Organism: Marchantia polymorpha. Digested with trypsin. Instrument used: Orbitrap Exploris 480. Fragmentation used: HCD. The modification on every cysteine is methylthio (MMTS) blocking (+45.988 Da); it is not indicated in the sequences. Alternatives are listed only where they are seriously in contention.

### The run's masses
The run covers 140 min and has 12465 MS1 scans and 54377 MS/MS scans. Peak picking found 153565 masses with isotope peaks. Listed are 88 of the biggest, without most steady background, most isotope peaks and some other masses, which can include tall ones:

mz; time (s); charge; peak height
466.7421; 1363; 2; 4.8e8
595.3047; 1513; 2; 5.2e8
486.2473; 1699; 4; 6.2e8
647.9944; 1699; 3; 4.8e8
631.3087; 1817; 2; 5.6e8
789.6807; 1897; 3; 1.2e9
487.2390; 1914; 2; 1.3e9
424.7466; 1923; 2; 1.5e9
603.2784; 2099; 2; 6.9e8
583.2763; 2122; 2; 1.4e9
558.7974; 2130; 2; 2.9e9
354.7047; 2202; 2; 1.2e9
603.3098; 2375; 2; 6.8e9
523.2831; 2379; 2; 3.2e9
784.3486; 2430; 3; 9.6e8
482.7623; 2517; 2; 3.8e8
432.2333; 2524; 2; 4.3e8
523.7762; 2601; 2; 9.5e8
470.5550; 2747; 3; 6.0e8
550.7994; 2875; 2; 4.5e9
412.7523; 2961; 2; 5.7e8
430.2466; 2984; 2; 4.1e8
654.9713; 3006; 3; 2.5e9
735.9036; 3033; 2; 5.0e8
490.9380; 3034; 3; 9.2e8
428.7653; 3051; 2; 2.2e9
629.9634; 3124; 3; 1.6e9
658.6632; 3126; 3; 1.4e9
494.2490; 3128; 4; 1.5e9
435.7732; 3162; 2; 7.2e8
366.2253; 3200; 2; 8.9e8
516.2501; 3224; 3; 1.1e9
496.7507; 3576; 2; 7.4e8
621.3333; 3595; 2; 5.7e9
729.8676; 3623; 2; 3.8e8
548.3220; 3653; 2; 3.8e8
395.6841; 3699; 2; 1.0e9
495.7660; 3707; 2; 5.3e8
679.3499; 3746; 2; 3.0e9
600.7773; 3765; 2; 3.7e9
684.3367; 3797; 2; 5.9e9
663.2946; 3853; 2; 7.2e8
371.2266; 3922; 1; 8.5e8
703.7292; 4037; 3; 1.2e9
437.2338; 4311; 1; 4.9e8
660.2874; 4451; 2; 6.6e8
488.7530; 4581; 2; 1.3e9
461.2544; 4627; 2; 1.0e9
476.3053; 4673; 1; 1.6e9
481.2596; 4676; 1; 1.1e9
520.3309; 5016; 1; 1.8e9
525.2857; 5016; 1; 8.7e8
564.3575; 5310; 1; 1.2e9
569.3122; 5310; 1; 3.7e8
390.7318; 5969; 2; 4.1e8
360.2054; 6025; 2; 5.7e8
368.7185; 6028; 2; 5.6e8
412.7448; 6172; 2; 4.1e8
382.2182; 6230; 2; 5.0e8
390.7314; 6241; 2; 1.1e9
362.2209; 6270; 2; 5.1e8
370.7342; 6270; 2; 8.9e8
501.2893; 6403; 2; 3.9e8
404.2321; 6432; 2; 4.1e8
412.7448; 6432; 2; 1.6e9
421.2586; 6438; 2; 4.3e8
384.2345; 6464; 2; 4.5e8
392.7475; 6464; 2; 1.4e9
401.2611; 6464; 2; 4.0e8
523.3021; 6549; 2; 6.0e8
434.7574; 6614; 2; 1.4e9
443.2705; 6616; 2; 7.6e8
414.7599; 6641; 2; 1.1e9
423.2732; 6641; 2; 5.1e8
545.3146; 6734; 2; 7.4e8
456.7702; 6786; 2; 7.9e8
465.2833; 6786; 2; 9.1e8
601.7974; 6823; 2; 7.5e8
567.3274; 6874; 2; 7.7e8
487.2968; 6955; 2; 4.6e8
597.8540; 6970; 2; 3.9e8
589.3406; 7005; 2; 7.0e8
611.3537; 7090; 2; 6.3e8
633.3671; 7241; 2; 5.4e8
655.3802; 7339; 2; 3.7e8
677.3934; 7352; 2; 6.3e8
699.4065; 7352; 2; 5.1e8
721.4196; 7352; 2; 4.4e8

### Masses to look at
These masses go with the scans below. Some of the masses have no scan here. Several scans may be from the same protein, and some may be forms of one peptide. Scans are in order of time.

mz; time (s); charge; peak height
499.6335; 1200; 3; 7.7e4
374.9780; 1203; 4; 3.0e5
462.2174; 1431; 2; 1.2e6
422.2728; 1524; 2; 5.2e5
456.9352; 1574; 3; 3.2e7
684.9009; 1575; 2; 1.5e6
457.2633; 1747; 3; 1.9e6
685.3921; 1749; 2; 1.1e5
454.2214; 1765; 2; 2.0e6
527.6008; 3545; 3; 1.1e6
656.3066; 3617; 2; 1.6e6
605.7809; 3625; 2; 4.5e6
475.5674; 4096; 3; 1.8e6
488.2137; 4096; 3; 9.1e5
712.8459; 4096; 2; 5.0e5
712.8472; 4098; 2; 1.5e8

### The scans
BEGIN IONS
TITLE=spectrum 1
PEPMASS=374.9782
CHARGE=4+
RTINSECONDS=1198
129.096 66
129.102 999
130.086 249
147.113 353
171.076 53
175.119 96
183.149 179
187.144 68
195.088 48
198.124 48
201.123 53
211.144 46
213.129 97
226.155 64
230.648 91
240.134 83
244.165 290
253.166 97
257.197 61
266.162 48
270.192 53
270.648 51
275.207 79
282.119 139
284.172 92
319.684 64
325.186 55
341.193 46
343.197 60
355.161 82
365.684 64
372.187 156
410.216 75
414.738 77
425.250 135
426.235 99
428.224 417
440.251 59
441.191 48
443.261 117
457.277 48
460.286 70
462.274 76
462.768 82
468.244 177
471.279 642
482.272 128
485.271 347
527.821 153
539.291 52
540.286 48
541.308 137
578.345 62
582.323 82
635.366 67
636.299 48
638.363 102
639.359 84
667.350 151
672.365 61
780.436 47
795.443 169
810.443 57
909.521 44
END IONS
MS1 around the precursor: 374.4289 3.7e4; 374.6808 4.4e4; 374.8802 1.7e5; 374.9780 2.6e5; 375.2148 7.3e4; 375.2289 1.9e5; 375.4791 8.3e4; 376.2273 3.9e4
Marked peaks: 129.10 (y1-H2O), 130.09 (y1-NH3), 147.11 (y1), 211.14 (b2-NH3), 213.13 (b4-H2O++), 230.65 (y4++), 257.20 (y2-H2O), 275.21 (y2), 325.19 (b3-NH3), 414.74 (y7++), 425.25 (b4-H2O), 426.24 (b4-NH3), 443.26 (b4), 460.29 (y4), 462.27 (y8-H2O++), 462.77 (y8-NH3++), 471.28 (y8++), 482.27 (internal IRPD), 527.82 (y9++), 578.35 (y10++), 635.37 (y11++), 672.37 (y6)
Peptide candidates:
1. KVNTLIRPDGQKK 0.99

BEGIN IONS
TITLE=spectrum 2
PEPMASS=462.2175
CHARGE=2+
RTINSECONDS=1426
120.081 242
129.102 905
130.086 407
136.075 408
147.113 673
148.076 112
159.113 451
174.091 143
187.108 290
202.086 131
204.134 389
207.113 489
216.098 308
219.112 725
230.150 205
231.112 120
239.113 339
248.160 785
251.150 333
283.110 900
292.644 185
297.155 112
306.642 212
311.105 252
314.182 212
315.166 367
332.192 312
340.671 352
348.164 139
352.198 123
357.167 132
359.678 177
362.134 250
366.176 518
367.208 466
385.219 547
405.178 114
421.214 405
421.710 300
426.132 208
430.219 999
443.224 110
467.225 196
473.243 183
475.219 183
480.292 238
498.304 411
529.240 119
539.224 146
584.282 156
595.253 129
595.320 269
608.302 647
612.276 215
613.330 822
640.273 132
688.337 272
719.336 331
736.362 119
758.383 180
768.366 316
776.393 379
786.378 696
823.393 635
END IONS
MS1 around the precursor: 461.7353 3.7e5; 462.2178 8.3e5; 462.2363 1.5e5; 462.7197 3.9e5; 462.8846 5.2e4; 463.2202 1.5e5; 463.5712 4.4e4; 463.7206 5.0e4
Marked peaks: 129.10 (y1-H2O), 130.09 (y1-NH3), 136.08 (immonium Y), 147.11 (y1), 230.15 (y2-H2O), 248.16 (y2), 283.11 (a2), 311.11 (b2), 352.20 (internal IHT), 362.13 (b3-CH4SO), 366.18 (internal DIH), 367.21 (y3-H2O), 385.22 (y3), 426.13 (b3), 430.22 (p-CH4SO++), 467.23 (internal DIHT), 475.22 (b4-CH4SO), 480.29 (y4-H2O), 498.30 (y4), 529.24 (internal YDIH), 595.32 (y5-H2O), 612.28 (b5-CH4SO), 613.33 (y5), 758.38 (y6-H2O), 776.39 (y6)
Peptide candidates:
1. M(ox)YDIHTK 0.99
Probably mixed in: VSQFEQGK/2 at m/z 461.74, with 187.11 (b2), 204.13 (y2), 315.17 (b3), 332.19 (y3), 608.30 (y5), 719.34 (b6), 736.36 (y6), 823.39 (y7)

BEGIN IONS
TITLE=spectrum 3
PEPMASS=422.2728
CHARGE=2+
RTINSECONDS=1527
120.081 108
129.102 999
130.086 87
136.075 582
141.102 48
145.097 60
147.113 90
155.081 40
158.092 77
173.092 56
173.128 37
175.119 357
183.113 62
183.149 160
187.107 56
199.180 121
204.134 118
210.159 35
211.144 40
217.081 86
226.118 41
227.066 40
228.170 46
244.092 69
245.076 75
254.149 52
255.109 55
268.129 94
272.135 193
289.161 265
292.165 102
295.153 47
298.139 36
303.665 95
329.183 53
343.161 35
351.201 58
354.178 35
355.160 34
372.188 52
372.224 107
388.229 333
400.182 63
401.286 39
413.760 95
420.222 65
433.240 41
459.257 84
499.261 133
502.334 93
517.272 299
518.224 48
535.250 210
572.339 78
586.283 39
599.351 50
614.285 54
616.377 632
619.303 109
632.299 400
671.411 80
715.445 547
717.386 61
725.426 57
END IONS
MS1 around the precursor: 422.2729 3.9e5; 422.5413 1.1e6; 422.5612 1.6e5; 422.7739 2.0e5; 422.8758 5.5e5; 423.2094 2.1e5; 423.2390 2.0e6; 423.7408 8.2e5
Marked peaks: 158.09 (y1-NH3), 175.12 (y1), 210.16 (b2-H2O), 211.14 (b2-NH3), 228.17 (b2), 329.18 (internal NTL), 401.29 (y3), 413.76 (p-NH3++), 502.33 (y4), 599.35 (y5-NH3), 616.38 (y5), 715.45 (y6)
Peptide candidates:
1. KVNTLIR 0.99

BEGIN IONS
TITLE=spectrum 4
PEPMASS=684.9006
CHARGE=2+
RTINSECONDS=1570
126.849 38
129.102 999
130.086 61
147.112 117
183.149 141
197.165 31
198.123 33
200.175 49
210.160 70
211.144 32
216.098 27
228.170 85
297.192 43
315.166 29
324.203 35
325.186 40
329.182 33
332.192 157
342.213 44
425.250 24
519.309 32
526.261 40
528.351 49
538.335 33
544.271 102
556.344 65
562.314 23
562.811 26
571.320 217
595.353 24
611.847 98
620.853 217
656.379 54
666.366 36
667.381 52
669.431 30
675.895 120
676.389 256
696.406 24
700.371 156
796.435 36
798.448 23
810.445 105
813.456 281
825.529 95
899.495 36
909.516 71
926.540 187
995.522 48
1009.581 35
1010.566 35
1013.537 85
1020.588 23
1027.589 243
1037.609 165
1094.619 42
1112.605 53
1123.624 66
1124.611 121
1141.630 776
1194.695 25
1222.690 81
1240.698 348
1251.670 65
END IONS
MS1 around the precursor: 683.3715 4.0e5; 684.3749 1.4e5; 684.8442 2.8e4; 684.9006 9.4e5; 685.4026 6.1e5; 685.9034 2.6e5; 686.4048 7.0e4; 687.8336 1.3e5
Compared with scan 1, this peptide measures about 128.10 Da lighter. Recurring here: scan 1's y1. Moved by the same mass, divided by the ion's charge: scan 1's y4 to 332.19 (y3 here), y6 to 544.27 (y5 here), y11++ to 571.32 (y10++ here).
Marked peaks: 129.10 (y1-H2O), 130.09 (y1-NH3), 147.11 (y1), 200.18 (a2), 210.16 (b2-H2O), 211.14 (b2-NH3), 216.10 (internal NT), 228.17 (b2), 315.17 (y3-NH3), 324.20 (b3-H2O), 325.19 (b3-NH3), 329.18 (internal NTL), 332.19 (y3), 342.21 (b3), 425.25 (b4-H2O), 519.31 (b9++), 526.26 (y5-H2O), 528.35 (a5), 538.34 (b5-H2O), 544.27 (y5), 556.34 (b5), 562.31 (y10-H2O++), 562.81 (y10-NH3++), 571.32 (y10++), 611.85 (b11++), 620.85 (y11++), 669.43 (b6), 675.90 (p-H2O++), 676.39 (p-NH3++), 700.37 (y6), 796.44 (y7-NH3), 813.46 (y7), 825.53 (b7), 909.52 (y8-NH3), 926.54 (y8), 1009.58 (y9-H2O), 1010.57 (y9-NH3), 1020.59 (b9-NH3), 1027.59 (y9), 1037.61 (b9), 1094.62 (b10), 1123.62 (y10-H2O), 1124.61 (y10-NH3), 1141.63 (y10), 1194.70 (a11), 1222.69 (b11), 1240.70 (y11)
Peptide candidates:
1. KVNTLIRPDGQK 0.99

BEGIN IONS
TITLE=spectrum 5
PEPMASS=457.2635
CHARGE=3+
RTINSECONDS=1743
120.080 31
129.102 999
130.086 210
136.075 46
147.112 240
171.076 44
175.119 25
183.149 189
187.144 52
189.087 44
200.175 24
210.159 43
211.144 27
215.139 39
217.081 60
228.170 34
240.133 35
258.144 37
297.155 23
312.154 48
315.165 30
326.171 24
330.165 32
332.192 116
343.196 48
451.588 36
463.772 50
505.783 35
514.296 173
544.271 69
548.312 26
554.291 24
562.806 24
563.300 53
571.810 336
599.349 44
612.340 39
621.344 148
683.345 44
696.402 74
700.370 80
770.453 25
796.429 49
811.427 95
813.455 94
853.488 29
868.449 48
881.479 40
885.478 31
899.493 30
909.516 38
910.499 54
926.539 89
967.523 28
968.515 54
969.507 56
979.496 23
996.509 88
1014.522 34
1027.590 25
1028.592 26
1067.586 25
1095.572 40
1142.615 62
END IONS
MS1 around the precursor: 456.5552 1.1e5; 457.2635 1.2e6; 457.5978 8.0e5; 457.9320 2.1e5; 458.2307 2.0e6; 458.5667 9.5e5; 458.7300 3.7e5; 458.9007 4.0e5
Against scan 4, this peptide measures about 0.98 Da heavier. Recurring here: that scan's b2, y1, y3, y5, y6, y7, y8 and y9. Moved by the same mass, divided by the ion's charge: that scan's b3 to 343.20, b11++ to 612.34, y10 to 1142.62, y10++ to 571.81, y11++ to 621.34.
Marked peaks: 129.10 (y1-H2O), 130.09 (y1-NH3), 147.11 (y1), 187.14 (internal TL-CO), 189.09 (internal N(deam)T-CO), 200.18 (a2), 210.16 (b2-H2O), 211.14 (b2-NH3), 215.14 (internal TL), 217.08 (internal N(deam)T), 228.17 (b2), 258.14 (y2-NH3), 312.15 (internal N(deam)TL-H2O), 315.17 (y3-NH3), 326.17 (b3-NH3), 330.17 (internal N(deam)TL), 332.19 (y3), 343.20 (b3), 451.59 (p-NH3+++), 463.77 (y8++), 505.78 (y9-NH3++), 514.30 (y9++), 544.27 (y5), 548.31 (b10++), 562.81 (y10-H2O++), 563.30 (y10-NH3++), 571.81 (y10++), 612.34 (b11++), 621.34 (y11++), 683.35 (y6-NH3), 700.37 (y6), 796.43 (y7-NH3), 813.46 (y7), 909.52 (y8-NH3), 926.54 (y8), 1027.59 (y9), 1028.59 (y9 iso1), 1142.62 (y10)
Peptide candidates:
1. KVN(deam)TLIRPDGQK 0.99

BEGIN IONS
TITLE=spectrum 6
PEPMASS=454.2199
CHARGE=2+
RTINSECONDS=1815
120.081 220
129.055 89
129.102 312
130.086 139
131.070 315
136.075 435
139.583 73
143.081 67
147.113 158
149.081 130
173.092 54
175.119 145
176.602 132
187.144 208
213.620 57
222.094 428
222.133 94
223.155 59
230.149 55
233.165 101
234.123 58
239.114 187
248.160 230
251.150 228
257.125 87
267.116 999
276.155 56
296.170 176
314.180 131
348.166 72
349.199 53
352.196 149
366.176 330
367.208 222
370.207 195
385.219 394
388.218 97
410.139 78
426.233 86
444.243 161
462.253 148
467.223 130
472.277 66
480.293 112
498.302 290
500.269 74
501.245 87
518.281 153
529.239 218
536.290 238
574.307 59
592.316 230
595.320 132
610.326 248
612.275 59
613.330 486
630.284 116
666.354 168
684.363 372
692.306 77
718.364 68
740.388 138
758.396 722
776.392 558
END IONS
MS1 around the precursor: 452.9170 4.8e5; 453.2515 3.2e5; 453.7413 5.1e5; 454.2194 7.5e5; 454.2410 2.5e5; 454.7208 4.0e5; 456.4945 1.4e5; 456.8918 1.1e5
Against scan 2, the neutral mass is about 16.00 Da lighter. The peaks in common include that scan's y1, y2, y3, y4, y5 and y6. Moved by the same mass: that scan's b3 to 410.14.
Marked peaks: 129.10 (y1-H2O), 130.09 (y1-NH3), 136.08 (immonium Y), 147.11 (y1), 223.16 (internal IH-CO), 230.15 (y2-H2O), 239.11 (internal HT), 248.16 (y2), 251.15 (internal IH), 267.12 (a2), 352.20 (internal IHT), 366.18 (internal DIH), 367.21 (y3-H2O), 385.22 (y3), 410.14 (b3), 467.22 (internal DIHT), 480.29 (y4-H2O), 498.30 (y4), 529.24 (internal YDIH), 595.32 (y5-H2O), 613.33 (y5), 776.39 (y6)
Peptide candidates:
1. MYDIHTK 0.99

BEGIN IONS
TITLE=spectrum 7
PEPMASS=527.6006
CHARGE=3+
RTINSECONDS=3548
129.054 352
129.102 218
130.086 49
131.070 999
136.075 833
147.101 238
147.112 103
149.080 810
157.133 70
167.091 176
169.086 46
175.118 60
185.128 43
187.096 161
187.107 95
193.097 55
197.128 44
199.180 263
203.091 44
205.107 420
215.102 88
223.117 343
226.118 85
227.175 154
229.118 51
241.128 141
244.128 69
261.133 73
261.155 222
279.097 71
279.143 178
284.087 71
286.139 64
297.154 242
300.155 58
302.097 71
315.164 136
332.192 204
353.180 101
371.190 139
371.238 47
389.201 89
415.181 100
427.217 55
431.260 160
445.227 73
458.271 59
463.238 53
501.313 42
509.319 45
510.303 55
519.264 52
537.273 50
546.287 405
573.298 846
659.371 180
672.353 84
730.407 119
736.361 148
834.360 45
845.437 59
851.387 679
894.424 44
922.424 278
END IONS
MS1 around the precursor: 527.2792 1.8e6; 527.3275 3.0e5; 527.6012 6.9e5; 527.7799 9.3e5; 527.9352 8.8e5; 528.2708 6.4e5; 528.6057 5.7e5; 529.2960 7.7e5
Marked peaks: 129.10 (y1-H2O), 130.09 (y1-NH3), 136.08 (immonium Y), 147.11 (y1), 157.13 (internal AL-CO), 185.13 (internal AL), 187.11 (internal DV-CO), 215.10 (internal DV), 229.12 (internal LD), 244.13 (y2-NH3), 261.16 (y2), 279.10 (internal DY), 286.14 (internal DVA), 300.16 (internal DAL), 315.16 (y3-NH3), 332.19 (y3), 371.24 (b3), 415.18 (internal DALD), 431.26 (y4), 458.27 (b4), 546.29 (y5), 573.30 (b5), 659.37 (y6), 730.41 (y7), 736.36 (b6), 834.36 (b7-NH3), 845.44 (y8), 851.39 (b7), 894.42 (a8), 922.42 (b8)
Peptide candidates:
1. RLTSDYDALDVANK 0.99

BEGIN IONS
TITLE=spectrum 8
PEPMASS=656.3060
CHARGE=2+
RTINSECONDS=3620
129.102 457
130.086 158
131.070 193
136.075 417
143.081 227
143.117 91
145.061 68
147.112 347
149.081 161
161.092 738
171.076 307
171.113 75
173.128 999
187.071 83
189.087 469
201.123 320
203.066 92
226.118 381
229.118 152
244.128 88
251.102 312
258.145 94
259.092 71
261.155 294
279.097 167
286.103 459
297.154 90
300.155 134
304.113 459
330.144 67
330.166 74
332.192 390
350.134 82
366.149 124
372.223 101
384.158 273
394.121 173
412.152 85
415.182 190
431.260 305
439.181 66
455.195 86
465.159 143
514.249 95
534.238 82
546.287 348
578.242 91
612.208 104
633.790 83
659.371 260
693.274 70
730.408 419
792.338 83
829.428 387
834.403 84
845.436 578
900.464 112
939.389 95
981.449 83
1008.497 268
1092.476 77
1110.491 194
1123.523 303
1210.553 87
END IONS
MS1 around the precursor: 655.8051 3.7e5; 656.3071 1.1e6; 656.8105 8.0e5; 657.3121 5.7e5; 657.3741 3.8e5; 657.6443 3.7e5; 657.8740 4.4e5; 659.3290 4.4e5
Relative to scan 7, the neutral mass is about 269.18 Da lighter. The peaks in common include scan 7's y1, y2, y3, y4, y5, y6, y7 and y8. Shifted by that mass: that scan's b4 to 189.09 (b2 here), b5 to 304.11 (b3 here).
Marked peaks: 129.10 (y1-H2O), 130.09 (y1-NH3), 136.08 (immonium Y), 143.12 (internal VA-CO), 147.11 (y1), 161.09 (a2), 171.08 (b2-H2O), 171.11 (internal VA), 187.07 (internal DA), 189.09 (b2), 201.12 (internal LD-CO), 203.07 (internal SD), 229.12 (internal LD), 244.13 (y2-NH3), 251.10 (internal DY-CO), 261.16 (y2), 279.10 (internal DY), 286.10 (b3-H2O), 300.16 (internal DAL), 304.11 (b3), 332.19 (y3), 350.13 (internal YDA), 394.12 (internal DYD), 415.18 (internal DALD), 431.26 (y4), 465.16 (internal DYDA), 546.29 (y5), 659.37 (y6), 730.41 (y7), 845.44 (y8), 1008.50 (y9), 1123.52 (y10), 1210.55 (y11)
Peptide candidates:
1. TSDYDALDVANK 0.99

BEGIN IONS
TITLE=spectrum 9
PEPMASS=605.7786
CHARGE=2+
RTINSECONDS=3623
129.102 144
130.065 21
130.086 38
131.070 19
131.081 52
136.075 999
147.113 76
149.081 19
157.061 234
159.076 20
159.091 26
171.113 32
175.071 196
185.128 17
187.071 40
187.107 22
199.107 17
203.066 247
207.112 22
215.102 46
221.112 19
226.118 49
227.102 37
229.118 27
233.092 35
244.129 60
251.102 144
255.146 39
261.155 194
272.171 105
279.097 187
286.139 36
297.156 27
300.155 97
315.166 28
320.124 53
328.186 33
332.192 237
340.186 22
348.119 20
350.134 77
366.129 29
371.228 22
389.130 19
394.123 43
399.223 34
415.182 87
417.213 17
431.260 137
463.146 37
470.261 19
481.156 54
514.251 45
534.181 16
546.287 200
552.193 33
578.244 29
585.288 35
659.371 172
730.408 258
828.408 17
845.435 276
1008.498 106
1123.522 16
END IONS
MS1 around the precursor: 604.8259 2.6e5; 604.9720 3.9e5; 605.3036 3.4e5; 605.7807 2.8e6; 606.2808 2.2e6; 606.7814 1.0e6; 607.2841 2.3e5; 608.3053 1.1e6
Relative to scan 8, this peptide measures about 101.05 Da lighter. The peaks in common include scan 8's y3, y4, y5, y6, y7, y8, y9 and y10.
Marked peaks: 129.10 (y1-H2O), 130.09 (y1-NH3), 136.08 (immonium Y), 147.11 (y1), 159.08 (internal DA-CO), 171.11 (internal VA), 175.07 (a2), 185.13 (internal AL), 187.07 (internal DA), 187.11 (internal DV-CO), 203.07 (b2), 215.10 (internal DV), 229.12 (internal LD), 244.13 (y2-NH3), 251.10 (internal DY-CO), 261.16 (y2), 279.10 (internal DY), 286.14 (internal DVA), 300.16 (internal DAL), 315.17 (y3-NH3), 328.19 (internal LDV), 332.19 (y3), 348.12 (b3-H2O), 350.13 (internal YDA), 366.13 (b3), 394.12 (internal DYD), 399.22 (internal ALDV), 415.18 (internal DALD), 431.26 (y4), 463.15 (b4-H2O), 481.16 (b4), 534.18 (b5-H2O), 546.29 (y5), 552.19 (b5), 659.37 (y6), 730.41 (y7), 828.41 (y8-NH3), 845.44 (y8), 1008.50 (y9), 1123.52 (y10)
Peptide candidates:
1. SDYDALDVANK 0.90

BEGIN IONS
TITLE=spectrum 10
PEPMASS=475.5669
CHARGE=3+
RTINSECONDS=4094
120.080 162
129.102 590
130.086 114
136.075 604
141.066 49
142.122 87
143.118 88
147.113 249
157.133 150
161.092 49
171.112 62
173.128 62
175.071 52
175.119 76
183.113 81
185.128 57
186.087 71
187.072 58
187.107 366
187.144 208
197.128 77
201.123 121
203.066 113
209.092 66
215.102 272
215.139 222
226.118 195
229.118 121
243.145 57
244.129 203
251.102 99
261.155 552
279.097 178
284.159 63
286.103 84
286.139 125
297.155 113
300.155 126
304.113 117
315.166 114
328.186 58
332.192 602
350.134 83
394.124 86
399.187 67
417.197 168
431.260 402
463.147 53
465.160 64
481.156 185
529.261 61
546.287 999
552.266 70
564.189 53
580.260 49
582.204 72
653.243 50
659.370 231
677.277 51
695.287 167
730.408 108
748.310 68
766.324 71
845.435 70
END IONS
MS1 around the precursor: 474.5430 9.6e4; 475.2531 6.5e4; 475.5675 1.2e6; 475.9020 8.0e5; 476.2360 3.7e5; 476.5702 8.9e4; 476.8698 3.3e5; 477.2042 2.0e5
Against scan 8, the neutral mass is about 113.08 Da heavier. The peaks in common include scan 8's y1, y2, y3, y4, y5, y6, y7 and y8. Shifted by that mass: that scan's b3 to 417.20 (b4 here).
Marked peaks: 129.10 (y1-H2O), 130.09 (y1-NH3), 136.08 (immonium Y), 143.12 (internal VA-CO), 147.11 (y1), 157.13 (internal AL-CO), 171.11 (internal VA), 175.07 (internal SD-CO), 185.13 (internal AL), 186.09 (internal AN), 187.07 (internal DA), 187.11 (internal DV-CO), 187.14 (a2), 197.13 (b2-H2O), 201.12 (internal LD-CO), 203.07 (internal SD), 215.10 (internal DV), 215.14 (b2), 229.12 (internal LD), 243.15 (y2-H2O), 244.13 (y2-NH3), 251.10 (internal DY-CO), 261.16 (y2), 279.10 (internal DY), 284.16 (b3-H2O), 286.10 (internal TSD-H2O), 286.14 (internal DVA), 300.16 (internal DAL), 304.11 (internal TSD), 315.17 (y3-NH3), 328.19 (internal LDV), 332.19 (y3), 350.13 (internal YDA), 394.12 (internal DYD), 399.19 (b4-H2O), 417.20 (b4), 431.26 (y4), 465.16 (internal DYDA), 481.16 (internal SDYD), 529.26 (y5-NH3), 546.29 (y5), 552.27 (a5), 580.26 (b5), 659.37 (y6), 677.28 (b6-H2O), 695.29 (b6), 730.41 (y7), 748.31 (b7-H2O), 766.32 (b7), 845.44 (y8)
Peptide candidates:
1. LTSDYDALDVANK 0.99

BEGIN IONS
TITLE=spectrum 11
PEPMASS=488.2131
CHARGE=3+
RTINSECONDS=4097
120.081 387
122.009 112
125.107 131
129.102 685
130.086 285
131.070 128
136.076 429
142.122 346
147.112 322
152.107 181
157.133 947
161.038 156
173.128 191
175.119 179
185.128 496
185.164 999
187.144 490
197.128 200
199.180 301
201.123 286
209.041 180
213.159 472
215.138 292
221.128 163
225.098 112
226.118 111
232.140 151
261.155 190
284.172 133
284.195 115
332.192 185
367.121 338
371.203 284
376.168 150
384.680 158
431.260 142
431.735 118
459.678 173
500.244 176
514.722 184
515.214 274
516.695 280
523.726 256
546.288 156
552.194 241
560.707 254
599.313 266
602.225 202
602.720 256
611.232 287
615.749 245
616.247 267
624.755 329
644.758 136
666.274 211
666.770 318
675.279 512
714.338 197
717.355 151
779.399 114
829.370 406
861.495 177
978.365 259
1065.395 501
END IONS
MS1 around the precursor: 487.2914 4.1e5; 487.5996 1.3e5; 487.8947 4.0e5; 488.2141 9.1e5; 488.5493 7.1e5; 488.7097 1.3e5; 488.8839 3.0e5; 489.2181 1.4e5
Against scan 10, this peptide measures about 37.94 Da heavier. The peaks in common include scan 10's b2, y1, y2, y3, y4 and y5.
Marked peaks: 129.10 (y1-H2O), 130.09 (y1-NH3), 136.08 (immonium Y), 147.11 (y1), 187.14 (a2), 197.13 (b2-H2O), 215.14 (b2), 261.16 (y2), 332.19 (y3), 431.26 (y4), 514.72 (y9-H2O++), 515.21 (y9-NH3++), 523.73 (y9++), 546.29 (y5), 615.75 (y11-H2O++), 616.25 (y11-NH3++), 624.76 (y11++), 666.27 (y12-H2O++), 666.77 (y12-NH3++), 675.28 (y12++)
Peptide candidates:
1. LTSDYDALDVANK and a calcium ion in place of two protons (+37.947 Da), position not fixed by the fragments 0.90

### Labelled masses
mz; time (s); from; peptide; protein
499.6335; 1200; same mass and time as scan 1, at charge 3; KVNTLIRPDGQKK; Large ribosomal subunit protein uL23 N-terminal domain-containing protein (A0A176WA95)
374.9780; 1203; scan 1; KVNTLIRPDGQKK; Large ribosomal subunit protein uL23 N-terminal domain-containing protein (A0A176WA95)
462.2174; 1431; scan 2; M(ox)YDIHTK; Large ribosomal subunit protein uL23 N-terminal domain-containing protein (A0A176WA95)
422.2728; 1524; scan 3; KVNTLIR; Large ribosomal subunit protein uL23 N-terminal domain-containing protein (A0A176WA95)
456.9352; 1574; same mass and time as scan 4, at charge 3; KVNTLIRPDGQK; Large ribosomal subunit protein uL23 N-terminal domain-containing protein (A0A176WA95)
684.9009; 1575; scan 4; KVNTLIRPDGQK; Large ribosomal subunit protein uL23 N-terminal domain-containing protein (A0A176WA95)
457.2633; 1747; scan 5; KVN(deam)TLIRPDGQK; Large ribosomal subunit protein uL23 N-terminal domain-containing protein (A0A176WA95)
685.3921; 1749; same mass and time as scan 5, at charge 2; KVN(deam)TLIRPDGQK; Large ribosomal subunit protein uL23 N-terminal domain-containing protein (A0A176WA95)
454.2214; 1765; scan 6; MYDIHTK; Large ribosomal subunit protein uL23 N-terminal domain-containing protein (A0A176WA95)
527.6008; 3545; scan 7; RLTSDYDALDVANK; Large ribosomal subunit protein uL23 N-terminal domain-containing protein (A0A176WA95)
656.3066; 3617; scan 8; TSDYDALDVANK; Large ribosomal subunit protein uL23 N-terminal domain-containing protein (A0A176WA95)
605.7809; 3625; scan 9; SDYDALDVANK; Large ribosomal subunit protein uL23 N-terminal domain-containing protein (A0A176WA95)
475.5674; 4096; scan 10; LTSDYDALDVANK; Large ribosomal subunit protein uL23 N-terminal domain-containing protein (A0A176WA95)
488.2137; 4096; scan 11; LTSDYDALDVANK with a calcium ion in place of two protons (+37.947 Da); the site is not settled; Large ribosomal subunit protein uL23 N-terminal domain-containing protein (A0A176WA95)
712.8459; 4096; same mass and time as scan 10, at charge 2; LTSDYDALDVANK; Large ribosomal subunit protein uL23 N-terminal domain-containing protein (A0A176WA95)
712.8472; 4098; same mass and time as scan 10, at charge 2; LTSDYDALDVANK; Large ribosomal subunit protein uL23 N-terminal domain-containing protein (A0A176WA95)

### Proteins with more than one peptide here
- Scans 1, 2, 3, 4, 5, 6, 7, 8, 9, 10 and 11: 8 peptides of Large ribosomal subunit protein uL23 N-terminal domain-containing protein (AXG93_773s1900, A0A176WA95). These scans cover residues 118-137 and 141-154 of its 158 residues.